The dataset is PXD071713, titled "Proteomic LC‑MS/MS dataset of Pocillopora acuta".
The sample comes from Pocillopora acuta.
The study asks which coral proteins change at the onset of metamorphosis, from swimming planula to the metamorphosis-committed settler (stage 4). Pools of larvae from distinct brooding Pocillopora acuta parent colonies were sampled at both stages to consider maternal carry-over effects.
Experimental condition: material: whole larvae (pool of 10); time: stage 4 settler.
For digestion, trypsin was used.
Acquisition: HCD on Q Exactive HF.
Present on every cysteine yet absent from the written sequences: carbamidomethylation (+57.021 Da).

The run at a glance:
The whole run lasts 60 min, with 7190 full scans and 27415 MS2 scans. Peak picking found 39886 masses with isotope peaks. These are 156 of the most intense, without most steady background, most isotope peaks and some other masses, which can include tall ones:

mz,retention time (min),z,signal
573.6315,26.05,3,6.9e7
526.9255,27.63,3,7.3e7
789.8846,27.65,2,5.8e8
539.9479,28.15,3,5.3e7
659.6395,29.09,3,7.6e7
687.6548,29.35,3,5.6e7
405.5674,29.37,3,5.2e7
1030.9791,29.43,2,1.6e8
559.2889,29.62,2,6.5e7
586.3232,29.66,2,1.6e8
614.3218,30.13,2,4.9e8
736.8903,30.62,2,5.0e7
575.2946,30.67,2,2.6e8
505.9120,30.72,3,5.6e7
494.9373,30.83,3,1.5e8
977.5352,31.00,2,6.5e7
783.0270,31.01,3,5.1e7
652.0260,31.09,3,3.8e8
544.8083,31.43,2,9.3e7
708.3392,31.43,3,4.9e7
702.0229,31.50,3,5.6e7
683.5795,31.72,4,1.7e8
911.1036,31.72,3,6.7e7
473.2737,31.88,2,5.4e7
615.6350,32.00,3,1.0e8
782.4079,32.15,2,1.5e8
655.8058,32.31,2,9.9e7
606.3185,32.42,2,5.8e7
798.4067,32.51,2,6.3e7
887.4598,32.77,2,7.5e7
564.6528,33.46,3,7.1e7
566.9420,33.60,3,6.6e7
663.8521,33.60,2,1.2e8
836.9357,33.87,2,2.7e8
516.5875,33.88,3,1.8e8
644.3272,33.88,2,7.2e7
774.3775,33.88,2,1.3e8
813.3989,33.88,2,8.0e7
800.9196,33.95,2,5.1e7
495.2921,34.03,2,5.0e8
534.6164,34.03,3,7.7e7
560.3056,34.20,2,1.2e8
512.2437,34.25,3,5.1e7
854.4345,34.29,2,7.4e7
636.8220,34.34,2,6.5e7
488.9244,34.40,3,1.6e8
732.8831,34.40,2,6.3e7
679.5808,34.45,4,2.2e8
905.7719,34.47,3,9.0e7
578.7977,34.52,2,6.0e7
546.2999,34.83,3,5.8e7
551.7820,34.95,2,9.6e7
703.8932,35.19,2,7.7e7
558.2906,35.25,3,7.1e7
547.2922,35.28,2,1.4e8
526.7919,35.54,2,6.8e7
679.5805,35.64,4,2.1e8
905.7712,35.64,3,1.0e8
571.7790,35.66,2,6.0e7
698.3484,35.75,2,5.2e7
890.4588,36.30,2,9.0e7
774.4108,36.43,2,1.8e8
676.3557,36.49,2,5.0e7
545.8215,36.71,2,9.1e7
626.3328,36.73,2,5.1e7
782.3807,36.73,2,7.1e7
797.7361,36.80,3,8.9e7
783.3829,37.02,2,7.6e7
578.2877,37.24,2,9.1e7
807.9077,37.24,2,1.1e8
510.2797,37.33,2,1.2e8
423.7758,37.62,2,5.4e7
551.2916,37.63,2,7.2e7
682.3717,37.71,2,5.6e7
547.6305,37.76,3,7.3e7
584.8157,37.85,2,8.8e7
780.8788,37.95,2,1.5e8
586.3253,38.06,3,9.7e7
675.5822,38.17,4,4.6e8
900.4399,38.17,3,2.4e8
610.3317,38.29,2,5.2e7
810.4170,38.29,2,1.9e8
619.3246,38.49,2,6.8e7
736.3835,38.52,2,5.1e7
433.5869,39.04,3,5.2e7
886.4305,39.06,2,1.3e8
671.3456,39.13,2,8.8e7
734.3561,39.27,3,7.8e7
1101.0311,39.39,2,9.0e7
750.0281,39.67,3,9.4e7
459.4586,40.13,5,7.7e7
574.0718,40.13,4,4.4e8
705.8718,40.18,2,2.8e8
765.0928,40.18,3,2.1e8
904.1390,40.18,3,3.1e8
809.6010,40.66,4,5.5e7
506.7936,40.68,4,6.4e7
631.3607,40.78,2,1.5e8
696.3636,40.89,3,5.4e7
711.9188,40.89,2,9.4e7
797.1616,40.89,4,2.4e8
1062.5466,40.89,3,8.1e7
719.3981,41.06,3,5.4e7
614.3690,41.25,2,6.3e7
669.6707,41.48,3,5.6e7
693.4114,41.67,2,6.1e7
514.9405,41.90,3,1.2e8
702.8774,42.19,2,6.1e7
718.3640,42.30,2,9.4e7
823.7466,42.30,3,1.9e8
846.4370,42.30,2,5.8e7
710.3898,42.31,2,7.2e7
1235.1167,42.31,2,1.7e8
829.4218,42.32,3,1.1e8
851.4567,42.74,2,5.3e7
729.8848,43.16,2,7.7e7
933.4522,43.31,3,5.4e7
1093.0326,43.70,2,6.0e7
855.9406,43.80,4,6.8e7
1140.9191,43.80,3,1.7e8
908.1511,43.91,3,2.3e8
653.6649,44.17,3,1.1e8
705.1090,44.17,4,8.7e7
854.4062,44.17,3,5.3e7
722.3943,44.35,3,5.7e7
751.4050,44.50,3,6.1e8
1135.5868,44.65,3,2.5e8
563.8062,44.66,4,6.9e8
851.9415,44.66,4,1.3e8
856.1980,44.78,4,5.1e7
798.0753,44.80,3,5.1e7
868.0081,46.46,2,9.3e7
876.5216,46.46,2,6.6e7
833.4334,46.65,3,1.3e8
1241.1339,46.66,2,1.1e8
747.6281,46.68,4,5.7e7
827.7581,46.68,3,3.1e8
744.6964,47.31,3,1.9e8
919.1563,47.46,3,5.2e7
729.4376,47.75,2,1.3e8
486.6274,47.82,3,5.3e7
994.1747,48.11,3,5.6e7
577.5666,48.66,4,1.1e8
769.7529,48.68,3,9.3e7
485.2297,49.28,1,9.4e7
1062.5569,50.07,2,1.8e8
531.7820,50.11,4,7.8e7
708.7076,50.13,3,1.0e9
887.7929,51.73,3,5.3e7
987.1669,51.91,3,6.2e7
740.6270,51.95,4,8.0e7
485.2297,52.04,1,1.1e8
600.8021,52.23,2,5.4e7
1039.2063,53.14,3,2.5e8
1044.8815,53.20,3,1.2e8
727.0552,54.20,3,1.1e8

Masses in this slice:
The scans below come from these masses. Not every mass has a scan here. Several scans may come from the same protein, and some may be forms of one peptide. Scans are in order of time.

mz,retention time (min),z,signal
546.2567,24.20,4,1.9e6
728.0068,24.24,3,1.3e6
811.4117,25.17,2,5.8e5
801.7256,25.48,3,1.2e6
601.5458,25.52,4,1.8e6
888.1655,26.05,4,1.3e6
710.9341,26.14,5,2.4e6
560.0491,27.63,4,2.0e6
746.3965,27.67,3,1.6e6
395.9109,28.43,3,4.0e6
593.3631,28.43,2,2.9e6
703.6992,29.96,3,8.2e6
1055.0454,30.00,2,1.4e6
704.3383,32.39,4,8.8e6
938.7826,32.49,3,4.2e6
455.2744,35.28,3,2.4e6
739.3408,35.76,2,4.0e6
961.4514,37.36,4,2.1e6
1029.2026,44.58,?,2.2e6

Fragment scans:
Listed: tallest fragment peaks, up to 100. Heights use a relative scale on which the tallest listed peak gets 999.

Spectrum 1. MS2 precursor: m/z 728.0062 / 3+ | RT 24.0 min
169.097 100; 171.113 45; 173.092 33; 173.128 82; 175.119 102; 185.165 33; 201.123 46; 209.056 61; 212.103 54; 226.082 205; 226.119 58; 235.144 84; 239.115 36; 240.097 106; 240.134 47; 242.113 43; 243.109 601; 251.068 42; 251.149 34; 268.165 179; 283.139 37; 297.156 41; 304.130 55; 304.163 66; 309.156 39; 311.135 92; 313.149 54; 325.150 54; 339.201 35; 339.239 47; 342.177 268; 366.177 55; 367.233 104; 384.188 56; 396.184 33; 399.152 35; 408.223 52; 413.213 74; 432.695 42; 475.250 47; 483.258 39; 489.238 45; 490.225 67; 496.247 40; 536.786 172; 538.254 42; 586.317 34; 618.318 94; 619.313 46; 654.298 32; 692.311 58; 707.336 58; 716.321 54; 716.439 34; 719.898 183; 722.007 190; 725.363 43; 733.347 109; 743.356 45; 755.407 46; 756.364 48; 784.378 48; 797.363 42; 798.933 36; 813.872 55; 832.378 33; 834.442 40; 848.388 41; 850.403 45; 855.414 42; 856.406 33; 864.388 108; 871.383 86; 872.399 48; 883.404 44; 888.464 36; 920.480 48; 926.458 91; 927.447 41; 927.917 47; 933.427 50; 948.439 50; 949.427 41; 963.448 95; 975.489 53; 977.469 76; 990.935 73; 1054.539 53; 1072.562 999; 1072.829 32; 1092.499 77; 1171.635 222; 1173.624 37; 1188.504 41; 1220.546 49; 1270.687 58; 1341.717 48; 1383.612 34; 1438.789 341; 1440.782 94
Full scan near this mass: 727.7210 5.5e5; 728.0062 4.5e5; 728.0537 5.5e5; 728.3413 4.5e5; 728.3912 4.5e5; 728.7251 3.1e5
Best match: QQALDDKYQDLMDKGEER
Match probability: 0.99
Assignments: 175.119: y1 | 304.163: y2 | 490.225: y4 | 618.318: y5 | 733.347: y6 | 864.388: y7 | 432.695: y7 2+ | 977.469: y8 | 489.238: y8 2+ | 1092.499: y9 | 1220.546: y10 | 1383.612: y11 | 692.311: y11 2+ | 756.364: y12 2+ | 813.872: y13 2+ | 871.383: y14 2+ | 927.917: y15 2+ | 963.448: y16 2+ | 716.321: y6-NH3 | 239.115: b2-H2O | 240.097: b2-NH3 | 311.135: b3-NH3 | 538.254: b5-H2O | 1188.504: b10-NH3 | 722.007: p-H2O 3+

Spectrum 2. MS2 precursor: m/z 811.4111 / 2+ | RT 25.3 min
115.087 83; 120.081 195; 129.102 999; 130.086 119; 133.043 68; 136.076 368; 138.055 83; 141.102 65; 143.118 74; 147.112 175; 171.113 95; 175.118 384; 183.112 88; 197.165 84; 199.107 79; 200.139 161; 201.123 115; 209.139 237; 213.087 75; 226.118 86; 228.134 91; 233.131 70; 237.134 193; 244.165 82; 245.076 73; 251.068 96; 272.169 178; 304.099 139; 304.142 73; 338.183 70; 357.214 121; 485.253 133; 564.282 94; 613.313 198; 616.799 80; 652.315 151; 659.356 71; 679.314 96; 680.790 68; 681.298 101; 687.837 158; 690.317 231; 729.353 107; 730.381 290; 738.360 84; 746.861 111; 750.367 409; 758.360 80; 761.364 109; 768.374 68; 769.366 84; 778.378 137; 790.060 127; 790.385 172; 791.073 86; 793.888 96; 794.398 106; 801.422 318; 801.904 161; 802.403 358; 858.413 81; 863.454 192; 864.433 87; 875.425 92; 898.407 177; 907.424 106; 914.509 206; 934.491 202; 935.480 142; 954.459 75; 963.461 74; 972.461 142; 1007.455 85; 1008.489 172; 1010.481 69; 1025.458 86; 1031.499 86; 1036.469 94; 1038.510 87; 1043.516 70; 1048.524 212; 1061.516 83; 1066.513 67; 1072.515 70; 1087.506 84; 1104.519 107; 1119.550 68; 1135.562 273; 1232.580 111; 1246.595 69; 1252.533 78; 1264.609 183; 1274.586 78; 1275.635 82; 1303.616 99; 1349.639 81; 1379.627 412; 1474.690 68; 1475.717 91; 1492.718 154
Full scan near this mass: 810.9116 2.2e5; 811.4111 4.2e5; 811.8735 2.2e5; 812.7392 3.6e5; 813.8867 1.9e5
Best match: KLDESNALHQFYR with an M+1 precursor
Match probability: 0.99
Assignments: 175.118: y1 | 338.183: y2 | 485.253: y3 | 613.313: y4 | 750.367: y5 | 863.454: y6 | 934.491: y7 | 1048.524: y8 | 1135.562: y9 | 1264.609: y10 | 1379.627: y11 | 690.317: y11 2+ | 1492.718: y12 | 746.861: y12 2+ | 357.214: b3 | 758.360: b7 | 1031.499: y8-NH3 | 1246.595: y10-H2O | 1474.690: y12-H2O | 738.360: y12-NH3 2+ | 1119.550: b10-NH3 | 801.904: p-H2O 2+ | 802.403: p-NH3 2+ | 120.081: imm F | 136.076: imm Y

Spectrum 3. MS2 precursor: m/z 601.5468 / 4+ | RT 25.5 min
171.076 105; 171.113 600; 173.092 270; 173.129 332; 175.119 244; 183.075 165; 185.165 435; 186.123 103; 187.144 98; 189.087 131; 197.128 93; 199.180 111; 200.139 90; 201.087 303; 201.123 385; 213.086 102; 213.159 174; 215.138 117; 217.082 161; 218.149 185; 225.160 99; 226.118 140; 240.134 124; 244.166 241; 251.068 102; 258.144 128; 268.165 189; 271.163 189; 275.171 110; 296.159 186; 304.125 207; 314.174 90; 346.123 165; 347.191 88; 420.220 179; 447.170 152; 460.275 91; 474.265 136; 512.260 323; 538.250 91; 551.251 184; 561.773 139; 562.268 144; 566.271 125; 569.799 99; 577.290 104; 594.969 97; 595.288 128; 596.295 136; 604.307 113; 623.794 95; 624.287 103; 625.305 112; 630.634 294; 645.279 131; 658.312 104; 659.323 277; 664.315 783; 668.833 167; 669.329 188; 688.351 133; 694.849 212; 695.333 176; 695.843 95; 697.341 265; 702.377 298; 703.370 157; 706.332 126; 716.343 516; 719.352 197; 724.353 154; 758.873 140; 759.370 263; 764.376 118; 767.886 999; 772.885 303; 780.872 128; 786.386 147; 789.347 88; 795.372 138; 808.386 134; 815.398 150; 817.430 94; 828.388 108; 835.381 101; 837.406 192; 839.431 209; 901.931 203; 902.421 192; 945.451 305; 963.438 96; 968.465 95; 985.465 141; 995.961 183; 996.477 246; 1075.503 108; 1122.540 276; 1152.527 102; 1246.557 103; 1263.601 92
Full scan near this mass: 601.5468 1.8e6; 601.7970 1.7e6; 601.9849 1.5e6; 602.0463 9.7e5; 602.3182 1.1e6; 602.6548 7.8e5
Best match: EAIVTSEEIGKDYEHVEAQQK
Match probability: 0.99
Assignments: 275.171: y2 | 474.265: y4 | 702.377: y6 | 839.431: y7 | 420.220: y7 2+ | 968.465: y8 | 566.271: y9 2+ | 1246.557: y10 | 623.794: y10 2+ | 716.343: y12 2+ | 772.885: y13 2+ | 837.406: y14 2+ | 901.931: y15 2+ | 945.451: y16 2+ | 630.634: y16 3+ | 995.961: y17 2+ | 664.315: y17 3+ | 697.341: y18 3+ | 201.087: b2 | 314.174: b3 | 258.144: y2-NH3 | 764.376: y13-NH3 2+ | 183.075: b2-H2O | 296.159: b3-H2O | 173.092: a2 | 346.123: SEE internal | 447.170: TSEE internal

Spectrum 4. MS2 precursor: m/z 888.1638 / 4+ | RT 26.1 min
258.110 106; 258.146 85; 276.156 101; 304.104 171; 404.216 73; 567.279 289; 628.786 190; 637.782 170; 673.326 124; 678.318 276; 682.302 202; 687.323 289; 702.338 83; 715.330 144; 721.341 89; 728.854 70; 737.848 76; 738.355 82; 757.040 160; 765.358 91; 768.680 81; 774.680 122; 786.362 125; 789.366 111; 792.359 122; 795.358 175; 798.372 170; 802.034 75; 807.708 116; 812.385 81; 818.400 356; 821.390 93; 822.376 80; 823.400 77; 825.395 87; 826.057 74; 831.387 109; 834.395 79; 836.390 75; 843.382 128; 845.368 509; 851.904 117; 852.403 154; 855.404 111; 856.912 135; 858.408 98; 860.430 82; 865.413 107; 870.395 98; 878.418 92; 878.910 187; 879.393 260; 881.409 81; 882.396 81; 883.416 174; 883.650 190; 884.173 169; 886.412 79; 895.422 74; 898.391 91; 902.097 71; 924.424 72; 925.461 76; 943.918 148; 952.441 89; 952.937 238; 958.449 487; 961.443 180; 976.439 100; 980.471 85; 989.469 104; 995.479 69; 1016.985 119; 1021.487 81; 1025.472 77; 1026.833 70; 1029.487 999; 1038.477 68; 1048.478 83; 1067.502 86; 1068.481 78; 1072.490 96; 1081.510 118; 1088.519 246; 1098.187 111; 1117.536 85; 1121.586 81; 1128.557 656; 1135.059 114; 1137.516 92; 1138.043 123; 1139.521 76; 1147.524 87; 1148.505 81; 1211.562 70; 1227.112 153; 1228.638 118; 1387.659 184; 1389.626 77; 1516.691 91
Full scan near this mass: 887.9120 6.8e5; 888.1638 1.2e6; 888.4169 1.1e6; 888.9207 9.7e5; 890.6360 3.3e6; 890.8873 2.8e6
Best match: EQSQHCKPAAHVTDISDKECVVALYDYQEK with an M+1 precursor
Match probability: 0.99
Assignments: 276.156: y2 | 404.216: y3 | 567.279: y4 | 682.302: y5 | 845.368: y6 | 958.449: y7 | 1029.487: y8 | 1128.557: y9 | 1387.659: y11 | 1516.691: y12 | 980.471: y16 2+ | 1088.519: y18 2+ | 1138.043: y19 2+ | 258.110: b2 | 898.391: b7 | 1137.516: b10 | 637.782: b11 2+ | 687.323: b12 2+ | 737.848: b13 2+ | 795.358: b14 2+ | 851.904: b15 2+ | 895.422: b16 2+ | 952.937: b17 2+ | 1016.985: b18 2+ | 678.318: b18 3+ | 1081.510: b19 2+ | 721.341: b19 3+ | 774.680: b20 3+ | 807.708: b21 3+ | 902.097: b24 3+ | 258.146: y2-H2O | 1048.478: b9-H2O | 628.786: b11-H2O 2+ | 728.854: b13-H2O 2+ | 786.362: b14-H2O 2+ | 843.382: b15-NH3 2+ | 886.412: b16-H2O 2+ | 943.918: b17-H2O 2+ | 1072.490: b19-H2O 2+ | 870.395: a7 | 883.416: p-H2O 4+ | 883.650: p-NH3 4+ | 738.355: b13 2+ M+1 | 852.403: b15 2+ M+1

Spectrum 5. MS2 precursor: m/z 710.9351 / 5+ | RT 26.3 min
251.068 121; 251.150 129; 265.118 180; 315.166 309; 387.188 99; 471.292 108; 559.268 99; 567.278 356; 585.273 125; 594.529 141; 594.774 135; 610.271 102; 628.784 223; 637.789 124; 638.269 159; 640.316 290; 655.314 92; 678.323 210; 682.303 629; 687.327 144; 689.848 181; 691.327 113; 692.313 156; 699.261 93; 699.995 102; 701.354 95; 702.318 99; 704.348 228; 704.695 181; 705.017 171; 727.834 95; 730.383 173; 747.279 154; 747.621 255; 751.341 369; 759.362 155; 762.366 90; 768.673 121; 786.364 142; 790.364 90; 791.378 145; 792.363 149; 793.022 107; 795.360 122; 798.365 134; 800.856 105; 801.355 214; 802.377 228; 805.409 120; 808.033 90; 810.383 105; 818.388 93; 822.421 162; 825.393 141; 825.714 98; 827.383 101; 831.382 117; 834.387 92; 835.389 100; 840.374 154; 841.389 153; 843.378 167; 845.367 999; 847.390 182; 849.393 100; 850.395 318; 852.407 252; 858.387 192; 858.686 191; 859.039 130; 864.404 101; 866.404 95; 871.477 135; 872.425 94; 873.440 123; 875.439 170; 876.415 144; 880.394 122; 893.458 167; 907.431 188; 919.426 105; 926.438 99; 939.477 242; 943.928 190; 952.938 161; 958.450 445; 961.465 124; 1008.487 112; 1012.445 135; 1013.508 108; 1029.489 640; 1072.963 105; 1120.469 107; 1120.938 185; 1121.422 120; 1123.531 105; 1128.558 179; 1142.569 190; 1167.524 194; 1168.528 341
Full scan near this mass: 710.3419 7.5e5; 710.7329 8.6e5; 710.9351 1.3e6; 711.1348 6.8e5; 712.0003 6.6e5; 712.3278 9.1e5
Best match: EQSQHCKPAAHVTDISDKECVVALYDYQEK with an M+2 precursor
Match probability: 0.90
Assignments: 567.278: y4 | 682.303: y5 | 845.367: y6 | 958.450: y7 | 1029.489: y8 | 1128.558: y9 | 637.789: b11 2+ | 687.327: b12 2+ | 795.360: b14 2+ | 952.938: b17 2+ | 678.323: b18 3+ | 864.404: b23 3+ | 387.188: y3-NH3 | 628.784: b11-H2O 2+ | 943.928: b17-H2O 2+

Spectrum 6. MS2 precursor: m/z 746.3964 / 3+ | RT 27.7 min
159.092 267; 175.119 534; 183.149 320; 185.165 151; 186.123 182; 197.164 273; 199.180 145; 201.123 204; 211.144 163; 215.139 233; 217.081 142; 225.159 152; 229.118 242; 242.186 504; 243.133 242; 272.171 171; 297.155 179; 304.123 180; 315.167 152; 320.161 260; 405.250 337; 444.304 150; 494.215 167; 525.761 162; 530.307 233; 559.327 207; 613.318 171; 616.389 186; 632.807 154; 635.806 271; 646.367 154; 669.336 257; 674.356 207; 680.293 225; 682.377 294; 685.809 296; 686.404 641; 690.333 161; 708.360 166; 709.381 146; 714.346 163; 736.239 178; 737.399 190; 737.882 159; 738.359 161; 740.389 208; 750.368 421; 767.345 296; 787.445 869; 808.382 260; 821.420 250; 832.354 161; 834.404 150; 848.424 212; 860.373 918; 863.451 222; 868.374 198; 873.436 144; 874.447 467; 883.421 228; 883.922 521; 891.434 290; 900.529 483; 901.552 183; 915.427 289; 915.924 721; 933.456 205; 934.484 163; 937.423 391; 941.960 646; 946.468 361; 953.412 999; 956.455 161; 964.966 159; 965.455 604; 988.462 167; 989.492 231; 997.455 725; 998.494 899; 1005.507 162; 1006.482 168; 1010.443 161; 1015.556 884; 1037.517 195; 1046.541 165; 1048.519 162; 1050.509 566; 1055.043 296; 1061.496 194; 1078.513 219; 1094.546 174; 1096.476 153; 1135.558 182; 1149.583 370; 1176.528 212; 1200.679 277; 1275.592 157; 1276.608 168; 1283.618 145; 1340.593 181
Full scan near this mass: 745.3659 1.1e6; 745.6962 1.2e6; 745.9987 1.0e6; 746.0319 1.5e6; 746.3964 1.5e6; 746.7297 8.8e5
Best match: KLLTSSEDYGKDLTGVQNLR
Match probability: 0.99
Assignments: 175.119: y1 | 530.307: y4 | 686.404: y6 | 787.445: y7 | 900.529: y8 | 1015.556: y9 | 1200.679: y11 | 682.377: y12 2+ | 891.434: y16 2+ | 941.960: y17 2+ | 998.494: y18 2+ | 1055.043: y19 2+ | 242.186: b2 | 874.447: b8 | 1037.517: b9 | 1094.546: b10 | 669.336: b12 2+ | 933.456: y17-NH3 2+ | 989.492: y18-H2O 2+ | 1046.541: y19-NH3 2+ | 225.159: b2-NH3 | 740.389: p-H2O 3+

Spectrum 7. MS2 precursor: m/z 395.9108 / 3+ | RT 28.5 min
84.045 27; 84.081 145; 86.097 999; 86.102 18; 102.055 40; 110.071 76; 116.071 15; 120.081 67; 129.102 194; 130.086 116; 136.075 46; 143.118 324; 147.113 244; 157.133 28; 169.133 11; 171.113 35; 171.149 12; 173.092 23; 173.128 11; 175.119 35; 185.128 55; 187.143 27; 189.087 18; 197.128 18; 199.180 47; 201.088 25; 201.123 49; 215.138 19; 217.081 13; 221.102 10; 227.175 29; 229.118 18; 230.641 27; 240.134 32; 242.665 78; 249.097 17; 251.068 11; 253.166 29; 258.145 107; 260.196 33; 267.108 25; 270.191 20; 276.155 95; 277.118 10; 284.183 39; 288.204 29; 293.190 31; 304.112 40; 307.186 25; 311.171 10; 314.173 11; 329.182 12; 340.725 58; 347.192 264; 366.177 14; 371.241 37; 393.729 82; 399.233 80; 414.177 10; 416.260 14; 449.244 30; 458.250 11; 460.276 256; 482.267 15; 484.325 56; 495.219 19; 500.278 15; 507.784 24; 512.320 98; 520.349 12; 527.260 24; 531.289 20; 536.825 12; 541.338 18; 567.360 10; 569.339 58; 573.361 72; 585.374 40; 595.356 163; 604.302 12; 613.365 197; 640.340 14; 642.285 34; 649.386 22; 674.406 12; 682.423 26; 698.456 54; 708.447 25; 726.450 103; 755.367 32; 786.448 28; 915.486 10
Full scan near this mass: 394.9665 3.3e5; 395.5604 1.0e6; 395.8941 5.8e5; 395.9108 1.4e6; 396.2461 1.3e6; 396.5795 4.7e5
Best match: IRELTLLAEK
Match probability: 0.99
Assignments: 147.113: y1 | 276.155: y2 | 347.192: y3 | 460.276: y4 | 230.641: y4 2+ | 573.361: y5 | 674.406: y6 | 536.825: y9 2+ | 270.191: b2 | 399.233: b3 | 512.320: b4 | 613.365: b5 | 307.186: b5 2+ | 726.450: b6 | 129.102: y1-H2O | 130.086: y1-NH3 | 258.145: y2-H2O | 329.182: y3-H2O | 253.166: b2-NH3 | 595.356: b5-H2O | 371.241: a3 | 484.325: a4 | 585.374: a5 | 698.456: a6 | 157.133: LA-CO internal | 173.092: AE-CO internal | 185.128: LA internal | 187.143: LT-CO internal | 197.128: LT-H2O internal | 199.180: LL-CO internal | 201.088: AE internal | 215.138: LT internal | 227.175: LL internal | 314.173: LAE internal | 500.278: RELT internal | 84.045: imm E-H2O | 84.081: imm K-NH3 | 86.097: imm L/I | 102.055: imm E

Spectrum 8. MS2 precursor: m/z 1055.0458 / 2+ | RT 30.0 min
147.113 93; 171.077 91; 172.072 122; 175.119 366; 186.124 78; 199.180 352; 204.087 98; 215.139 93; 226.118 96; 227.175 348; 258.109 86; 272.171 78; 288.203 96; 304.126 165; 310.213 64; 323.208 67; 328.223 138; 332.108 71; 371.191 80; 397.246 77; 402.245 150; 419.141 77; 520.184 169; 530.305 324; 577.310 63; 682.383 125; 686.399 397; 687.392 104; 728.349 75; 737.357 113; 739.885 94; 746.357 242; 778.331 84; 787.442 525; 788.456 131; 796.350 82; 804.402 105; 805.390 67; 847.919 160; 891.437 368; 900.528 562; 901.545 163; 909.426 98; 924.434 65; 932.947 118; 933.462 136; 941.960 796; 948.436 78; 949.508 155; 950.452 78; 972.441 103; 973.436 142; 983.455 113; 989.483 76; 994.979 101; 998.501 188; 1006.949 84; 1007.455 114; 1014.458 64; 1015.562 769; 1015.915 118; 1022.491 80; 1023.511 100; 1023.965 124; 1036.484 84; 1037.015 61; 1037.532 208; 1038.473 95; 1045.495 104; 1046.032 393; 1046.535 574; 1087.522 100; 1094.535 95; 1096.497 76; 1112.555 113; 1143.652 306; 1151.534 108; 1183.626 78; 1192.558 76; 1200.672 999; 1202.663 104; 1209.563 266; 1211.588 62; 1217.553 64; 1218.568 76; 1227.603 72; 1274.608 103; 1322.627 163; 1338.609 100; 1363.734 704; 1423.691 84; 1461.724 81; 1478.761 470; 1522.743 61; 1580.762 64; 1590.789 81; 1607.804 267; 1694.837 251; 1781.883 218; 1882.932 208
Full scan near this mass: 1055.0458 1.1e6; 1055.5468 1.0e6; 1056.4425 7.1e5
Against scan 6, the neutral mass is about 128.09 Da lighter. Shared peaks include scan 6's y6, y7, y8, y9, y11, y16 2+, y17 2+ and y18 2+. Moved by the same mass: scan 6's b8 to 746.357 (b7 here), b9 to 909.426 (b8 here).
Best match: LLTSSEDYGKDLTGVQNLR
Match probability: 0.99
Assignments: 175.119: y1 | 288.203: y2 | 402.245: y3 | 530.305: y4 | 686.399: y6 | 787.442: y7 | 900.528: y8 | 1015.562: y9 | 1143.652: y10 | 1200.672: y11 | 1363.734: y12 | 1478.761: y13 | 739.885: y13 2+ | 1607.804: y14 | 804.402: y14 2+ | 1694.837: y15 | 847.919: y15 2+ | 1781.883: y16 | 891.437: y16 2+ | 1882.932: y17 | 941.960: y17 2+ | 998.501: y18 2+ | 227.175: b2 | 328.223: b3 | 746.357: b7 | 909.426: b8 | 1094.535: b10 | 1209.563: b11 | 1423.691: b13 | 1461.724: y13-NH3 | 1590.789: y14-NH3 | 932.947: y17-H2O 2+ | 310.213: b3-H2O | 397.246: b4-H2O | 728.349: b7-H2O | 948.436: b9-H2O | 199.180: a2 | 1046.032: p-H2O 2+ | 1046.535: p-NH3 2+ | 186.124: GK internal | 215.139: LT internal | 332.108: SED internal | 419.141: SSED internal

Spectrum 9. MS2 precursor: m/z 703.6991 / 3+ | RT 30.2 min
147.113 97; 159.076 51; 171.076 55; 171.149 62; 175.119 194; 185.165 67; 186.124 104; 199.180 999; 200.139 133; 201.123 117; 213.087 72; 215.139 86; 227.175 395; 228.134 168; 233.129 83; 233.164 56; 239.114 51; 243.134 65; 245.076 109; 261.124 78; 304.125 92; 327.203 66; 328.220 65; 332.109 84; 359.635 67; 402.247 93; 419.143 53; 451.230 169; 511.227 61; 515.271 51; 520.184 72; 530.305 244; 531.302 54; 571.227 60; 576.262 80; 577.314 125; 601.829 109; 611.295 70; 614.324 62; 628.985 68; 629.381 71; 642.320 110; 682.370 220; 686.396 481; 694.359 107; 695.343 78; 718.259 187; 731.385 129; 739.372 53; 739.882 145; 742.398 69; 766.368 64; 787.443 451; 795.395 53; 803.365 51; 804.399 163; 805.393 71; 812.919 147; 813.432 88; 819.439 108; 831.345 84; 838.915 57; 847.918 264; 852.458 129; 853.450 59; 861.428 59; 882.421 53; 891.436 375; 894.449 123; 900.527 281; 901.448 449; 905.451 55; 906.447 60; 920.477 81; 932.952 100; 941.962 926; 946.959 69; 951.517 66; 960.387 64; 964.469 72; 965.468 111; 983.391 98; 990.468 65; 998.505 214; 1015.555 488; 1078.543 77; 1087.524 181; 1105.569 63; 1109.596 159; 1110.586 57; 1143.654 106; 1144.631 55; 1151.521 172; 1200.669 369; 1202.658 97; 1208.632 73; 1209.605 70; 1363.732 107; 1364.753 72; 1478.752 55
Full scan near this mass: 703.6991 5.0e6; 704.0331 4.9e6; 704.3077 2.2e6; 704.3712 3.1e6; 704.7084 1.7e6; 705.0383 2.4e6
The same neutral mass as scan 8, in a different charge state and at about the same time. The peaks in common include scan 8's y12, y13, y13 2+, y14 2+, y15 2+, y16 2+, y17 2+ and y18 2+.
Best match: LLTSSEDYGKDLTGVQNLR
Match probability: 0.99
Assignments: 175.119: y1 | 402.247: y3 | 530.305: y4 | 629.381: y5 | 686.396: y6 | 787.443: y7 | 900.527: y8 | 1015.555: y9 | 1143.654: y10 | 1200.669: y11 | 1363.732: y12 | 682.370: y12 2+ | 1478.752: y13 | 739.882: y13 2+ | 804.399: y14 2+ | 847.918: y15 2+ | 891.436: y16 2+ | 941.962: y17 2+ | 998.505: y18 2+ | 227.175: b2 | 328.220: b3 | 795.395: y14-H2O 2+ | 838.915: y15-H2O 2+ | 932.952: y17-H2O 2+ | 199.180: a2 | 159.076: TG internal | 186.124: GK internal | 200.139: VQ-CO internal | 215.139: LT internal | 228.134: VQ internal | 245.076: ED internal | 332.109: SED internal | 419.143: SSED internal

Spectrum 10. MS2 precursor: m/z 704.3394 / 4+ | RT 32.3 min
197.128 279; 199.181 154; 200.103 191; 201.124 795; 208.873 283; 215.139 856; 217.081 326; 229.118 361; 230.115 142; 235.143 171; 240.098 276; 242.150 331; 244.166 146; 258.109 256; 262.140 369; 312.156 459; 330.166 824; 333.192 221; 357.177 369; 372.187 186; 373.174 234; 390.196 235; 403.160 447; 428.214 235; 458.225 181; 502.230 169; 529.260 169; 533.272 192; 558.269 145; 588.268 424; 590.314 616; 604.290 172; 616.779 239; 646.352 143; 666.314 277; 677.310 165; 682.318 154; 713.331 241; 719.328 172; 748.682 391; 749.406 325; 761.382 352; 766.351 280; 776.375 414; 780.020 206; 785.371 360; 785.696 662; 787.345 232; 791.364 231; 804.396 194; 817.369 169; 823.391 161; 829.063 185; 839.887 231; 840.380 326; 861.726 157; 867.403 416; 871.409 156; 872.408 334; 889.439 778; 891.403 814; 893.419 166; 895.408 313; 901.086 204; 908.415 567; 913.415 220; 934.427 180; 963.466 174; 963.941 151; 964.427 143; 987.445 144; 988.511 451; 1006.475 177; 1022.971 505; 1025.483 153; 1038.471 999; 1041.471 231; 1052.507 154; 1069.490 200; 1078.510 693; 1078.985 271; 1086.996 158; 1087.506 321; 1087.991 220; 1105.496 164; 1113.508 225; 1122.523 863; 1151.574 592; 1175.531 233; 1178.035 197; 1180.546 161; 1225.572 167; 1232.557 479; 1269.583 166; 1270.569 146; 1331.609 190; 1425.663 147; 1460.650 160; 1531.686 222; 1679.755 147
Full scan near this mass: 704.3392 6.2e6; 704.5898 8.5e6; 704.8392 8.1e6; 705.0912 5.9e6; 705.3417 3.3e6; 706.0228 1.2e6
Best match: ITDLQAQTQHFAEVGHFDADSLQDK
Match probability: 0.99
Assignments: 262.140: y2 | 390.196: y3 | 590.314: y5 | 776.375: y7 | 891.403: y8 | 1038.471: y9 | 1175.531: y10 | 588.268: y10 2+ | 1232.557: y11 | 616.779: y11 2+ | 1331.609: y12 | 666.314: y12 2+ | 1460.650: y13 | 1531.686: y14 | 766.351: y14 2+ | 839.887: y15 2+ | 908.415: y16 2+ | 1022.971: y18 2+ | 682.318: y18 3+ | 1086.996: y19 2+ | 1122.523: y20 2+ | 748.682: y20 3+ | 791.364: y21 3+ | 829.063: y22 3+ | 867.403: y23 3+ | 901.086: y24 3+ | 215.139: b2 | 330.166: b3 | 372.187: y3-H2O | 373.174: y3-NH3 | 963.941: y17-NH3 2+ | 1113.508: y20-H2O 2+ | 1178.035: y21-NH3 2+ | 197.128: b2-H2O | 312.156: b3-H2O | 200.103: QA internal | 201.124: SL internal | 217.081: TD internal | 229.118: DL internal | 230.115: QT internal | 242.150: LQ internal | 357.177: DLQ internal | 428.214: DLQA internal | 458.225: TDLQ internal | 1087.506: y19 2+ M+1

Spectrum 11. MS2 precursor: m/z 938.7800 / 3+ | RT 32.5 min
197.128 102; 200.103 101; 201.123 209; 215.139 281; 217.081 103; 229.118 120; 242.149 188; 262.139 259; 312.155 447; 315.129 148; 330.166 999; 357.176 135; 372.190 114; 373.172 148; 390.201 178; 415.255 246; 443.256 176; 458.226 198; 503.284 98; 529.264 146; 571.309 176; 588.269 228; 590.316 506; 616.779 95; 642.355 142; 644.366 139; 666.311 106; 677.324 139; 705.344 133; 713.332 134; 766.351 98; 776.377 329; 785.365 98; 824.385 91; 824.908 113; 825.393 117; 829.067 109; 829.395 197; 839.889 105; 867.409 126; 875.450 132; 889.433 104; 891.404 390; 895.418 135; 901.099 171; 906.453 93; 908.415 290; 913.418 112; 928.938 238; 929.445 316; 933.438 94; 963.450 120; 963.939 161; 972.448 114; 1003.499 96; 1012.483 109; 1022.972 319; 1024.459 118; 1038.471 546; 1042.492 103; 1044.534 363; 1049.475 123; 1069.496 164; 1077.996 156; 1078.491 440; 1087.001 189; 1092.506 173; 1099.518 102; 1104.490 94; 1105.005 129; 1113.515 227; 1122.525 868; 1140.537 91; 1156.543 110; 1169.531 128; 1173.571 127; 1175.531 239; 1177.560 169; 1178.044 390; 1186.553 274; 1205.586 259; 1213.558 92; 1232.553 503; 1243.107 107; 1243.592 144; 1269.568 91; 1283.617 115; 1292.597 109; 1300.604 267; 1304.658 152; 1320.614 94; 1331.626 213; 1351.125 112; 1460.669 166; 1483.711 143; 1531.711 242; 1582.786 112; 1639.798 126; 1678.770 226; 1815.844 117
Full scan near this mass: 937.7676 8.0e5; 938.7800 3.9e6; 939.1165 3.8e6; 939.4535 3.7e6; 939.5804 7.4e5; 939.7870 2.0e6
The same neutral mass as scan 10, at another charge and at about the same time. Shared peaks include that scan's y14 2+, y15 2+, y16 2+, y18 2+, y19 2+, y20 2+, y22 3+ and y23 3+.
Best match: ITDLQAQTQHFAEVGHFDADSLQDK
Match probability: 0.99
Assignments: 262.139: y2 | 390.201: y3 | 503.284: y4 | 590.316: y5 | 705.344: y6 | 776.377: y7 | 891.404: y8 | 1038.471: y9 | 1175.531: y10 | 588.269: y10 2+ | 1232.553: y11 | 616.779: y11 2+ | 1331.626: y12 | 666.311: y12 2+ | 1460.669: y13 | 1531.711: y14 | 766.351: y14 2+ | 1678.770: y15 | 839.889: y15 2+ | 1815.844: y16 | 908.415: y16 2+ | 972.448: y17 2+ | 1022.972: y18 2+ | 1087.001: y19 2+ | 1122.525: y20 2+ | 1186.553: y21 2+ | 1243.107: y22 2+ | 829.067: y22 3+ | 1300.604: y23 2+ | 867.409: y23 3+ | 1351.125: y24 2+ | 215.139: b2 | 330.166: b3 | 443.256: b4 | 571.309: b5 | 642.355: b6 | 1283.617: b11 | 1483.711: b13 | 1582.786: b14 | 1639.798: b15 | 1156.543: b21 2+ | 372.190: y3-H2O | 373.172: y3-NH3 | 963.450: y17-H2O 2+ | 963.939: y17-NH3 2+ | 1077.996: y19-H2O 2+ | 1078.491: y19-NH3 2+ | 1113.515: y20-H2O 2+ | 1177.560: y21-H2O 2+ | 1178.044: y21-NH3 2+ | 197.128: b2-H2O | 312.155: b3-H2O | 1104.490: b20-NH3 2+ | 415.255: a4 | 200.103: QA internal | 201.123: SL internal | 217.081: TD internal | 229.118: DL internal | 242.149: LQ internal | 357.176: DLQ internal | 458.226: TDLQ internal | 829.395: y22 3+ M+1

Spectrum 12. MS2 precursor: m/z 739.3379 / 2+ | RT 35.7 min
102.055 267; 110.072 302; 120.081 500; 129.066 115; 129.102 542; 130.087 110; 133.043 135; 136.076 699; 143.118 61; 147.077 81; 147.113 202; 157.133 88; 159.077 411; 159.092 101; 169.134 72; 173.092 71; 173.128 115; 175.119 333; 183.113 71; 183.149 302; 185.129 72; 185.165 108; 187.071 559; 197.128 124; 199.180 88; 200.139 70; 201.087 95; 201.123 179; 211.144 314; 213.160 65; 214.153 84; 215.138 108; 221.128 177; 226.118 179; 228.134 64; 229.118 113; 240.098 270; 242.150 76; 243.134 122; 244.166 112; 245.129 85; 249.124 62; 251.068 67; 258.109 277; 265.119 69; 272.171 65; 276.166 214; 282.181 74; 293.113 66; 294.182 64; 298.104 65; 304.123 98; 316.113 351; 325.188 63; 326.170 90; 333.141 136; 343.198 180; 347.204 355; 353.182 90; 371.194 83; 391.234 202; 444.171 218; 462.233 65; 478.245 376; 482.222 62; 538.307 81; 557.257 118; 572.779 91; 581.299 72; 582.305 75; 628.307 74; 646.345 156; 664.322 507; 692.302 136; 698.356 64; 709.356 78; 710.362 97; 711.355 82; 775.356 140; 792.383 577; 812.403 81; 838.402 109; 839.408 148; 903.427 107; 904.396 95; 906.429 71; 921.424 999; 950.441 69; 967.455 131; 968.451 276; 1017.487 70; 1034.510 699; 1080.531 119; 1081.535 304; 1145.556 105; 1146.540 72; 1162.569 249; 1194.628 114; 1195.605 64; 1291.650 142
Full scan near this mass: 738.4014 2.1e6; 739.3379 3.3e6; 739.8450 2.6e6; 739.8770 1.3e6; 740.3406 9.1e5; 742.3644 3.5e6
Best match: DAEQLEQWMATR
Match probability: 0.99
Assignments: 175.119: y1 | 276.166: y2 | 347.204: y3 | 478.245: y4 | 664.322: y5 | 792.383: y6 | 921.424: y7 | 1034.510: y8 | 1162.569: y9 | 187.071: b2 | 316.113: b3 | 444.171: b4 | 557.257: b5 | 775.356: y6-NH3 | 904.396: y7-NH3 | 1017.487: y8-NH3 | 572.779: y9-H2O 2+ | 298.104: b3-H2O | 159.077: a2 | 353.182: EQL-H2O internal | 371.194: EQL internal | 102.055: imm E | 159.092: imm W

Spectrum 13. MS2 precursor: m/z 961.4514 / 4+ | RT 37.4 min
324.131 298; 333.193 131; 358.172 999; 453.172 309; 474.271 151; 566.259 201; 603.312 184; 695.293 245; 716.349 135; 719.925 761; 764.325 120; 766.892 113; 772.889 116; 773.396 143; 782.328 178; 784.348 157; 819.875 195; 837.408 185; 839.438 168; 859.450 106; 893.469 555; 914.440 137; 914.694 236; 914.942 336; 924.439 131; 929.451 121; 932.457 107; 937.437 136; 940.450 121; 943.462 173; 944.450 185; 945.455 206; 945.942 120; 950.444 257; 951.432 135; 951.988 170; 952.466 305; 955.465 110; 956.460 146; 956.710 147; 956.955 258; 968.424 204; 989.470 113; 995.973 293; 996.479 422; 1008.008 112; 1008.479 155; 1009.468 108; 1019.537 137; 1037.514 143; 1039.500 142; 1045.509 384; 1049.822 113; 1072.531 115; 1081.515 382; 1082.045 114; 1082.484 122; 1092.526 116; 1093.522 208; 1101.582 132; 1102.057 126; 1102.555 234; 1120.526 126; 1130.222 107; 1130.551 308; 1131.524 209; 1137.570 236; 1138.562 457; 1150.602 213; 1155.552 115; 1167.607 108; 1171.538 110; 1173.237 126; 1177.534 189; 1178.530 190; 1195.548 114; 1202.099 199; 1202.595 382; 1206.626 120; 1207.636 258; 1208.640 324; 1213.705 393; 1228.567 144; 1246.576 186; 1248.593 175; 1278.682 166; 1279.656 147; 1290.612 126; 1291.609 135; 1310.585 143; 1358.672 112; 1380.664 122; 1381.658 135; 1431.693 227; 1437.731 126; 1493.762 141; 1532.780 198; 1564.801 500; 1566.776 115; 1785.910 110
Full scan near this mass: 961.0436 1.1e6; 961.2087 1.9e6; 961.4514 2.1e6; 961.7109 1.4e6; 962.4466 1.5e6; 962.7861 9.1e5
Best match: DAHELESWINDKEAIVTSEEIGKDYEHVEAQQK with an M+2 precursor
Match probability: 0.90
Assignments: 474.271: y4 | 603.312: y5 | 839.438: y7 | 1131.524: y9 | 1246.576: y10 | 1431.693: y12 | 716.349: y12 2+ | 772.889: y13 2+ | 837.408: y14 2+ | 945.455: y16 2+ | 995.973: y17 2+ | 1045.509: y18 2+ | 1102.057: y19 2+ | 1137.570: y20 2+ | 1202.099: y21 2+ | 1380.664: y24 2+ | 1092.526: y28 3+ | 1130.222: y29 3+ | 1173.237: y30 3+ | 324.131: b3 | 453.172: b4 | 566.259: b5 | 695.293: b6 | 782.328: b7 | 968.424: b8 | 1081.515: b9 | 1195.548: b10 | 1310.585: b11 | 784.348: b13 2+ | 819.875: b14 2+ | 1228.567: y10-H2O | 1093.522: y19-NH3 2+ | 764.325: b7-H2O | 1177.534: b10-H2O | 1178.530: b10-NH3 | 956.460: p-H2O 4+ | 956.710: p-NH3 4+ | 358.172: NDK internal | 773.396: y13 2+ M+1 | 956.955: p-NH3 4+ M+1 | 996.479: y17 2+ M+1 | 1102.555: y19 2+ M+1 | 1130.551: y29 3+ M+1 | 1202.595: y21 2+ M+1

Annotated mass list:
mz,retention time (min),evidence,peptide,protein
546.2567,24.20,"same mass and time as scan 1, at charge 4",QQALDDKYQDLMDKGEER,Spectrin alpha chain (A0AAU9XBG0)
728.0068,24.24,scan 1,QQALDDKYQDLMDKGEER,Spectrin alpha chain (A0AAU9XBG0)
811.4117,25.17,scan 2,KLDESNALHQFYR with an M+1 precursor,Spectrin alpha chain (A0AAU9XBG0)
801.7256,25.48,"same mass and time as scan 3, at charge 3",EAIVTSEEIGKDYEHVEAQQK,Spectrin alpha chain (A0AAU9XBG0)
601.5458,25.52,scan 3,EAIVTSEEIGKDYEHVEAQQK,Spectrin alpha chain (A0AAU9XBG0)
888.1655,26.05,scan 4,EQSQHCKPAAHVTDISDKECVVALYDYQEK with an M+1 precursor,Spectrin alpha chain (A0AAU9XBG0)
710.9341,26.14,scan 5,EQSQHCKPAAHVTDISDKECVVALYDYQEK with an M+2 precursor,Spectrin alpha chain (A0AAU9XBG0)
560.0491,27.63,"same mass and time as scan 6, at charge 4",KLLTSSEDYGKDLTGVQNLR,Spectrin alpha chain (A0AAU9XBG0)
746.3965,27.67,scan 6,KLLTSSEDYGKDLTGVQNLR,Spectrin alpha chain (A0AAU9XBG0)
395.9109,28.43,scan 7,IRELTLLAEK,Spectrin alpha chain (A0AAU9XBG0)
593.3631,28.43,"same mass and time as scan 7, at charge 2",IRELTLLAEK,Spectrin alpha chain (A0AAU9XBG0)
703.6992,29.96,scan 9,LLTSSEDYGKDLTGVQNLR,Spectrin alpha chain (A0AAU9XBG0)
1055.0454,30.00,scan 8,LLTSSEDYGKDLTGVQNLR,Spectrin alpha chain (A0AAU9XBG0)
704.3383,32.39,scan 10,ITDLQAQTQHFAEVGHFDADSLQDK,Spectrin alpha chain (A0AAU9XBG0)
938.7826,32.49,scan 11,ITDLQAQTQHFAEVGHFDADSLQDK,Spectrin alpha chain (A0AAU9XBG0)
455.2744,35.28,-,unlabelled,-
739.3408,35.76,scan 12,DAEQLEQWMATR,Spectrin alpha chain (A0AAU9XBG0)
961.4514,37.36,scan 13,DAHELESWINDKEAIVTSEEIGKDYEHVEAQQK with an M+2 precursor,Spectrin alpha chain (A0AAU9XBG0)
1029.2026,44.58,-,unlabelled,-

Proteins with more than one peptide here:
- Scans 1, 2, 3, 4, 5, 6, 7, 8, 9, 10, 11, 12 and 13: 10 peptides of Spectrin alpha chain (PMEA_00020439, A0AAU9XBG0, Pocillopora meandrina). These scans cover residues 954-983, 1049-1066, 1082-1114, 1130-1139, 1400-1411, 1661-1685, 1706-1718 and 1731-1750 of its 2415 residues.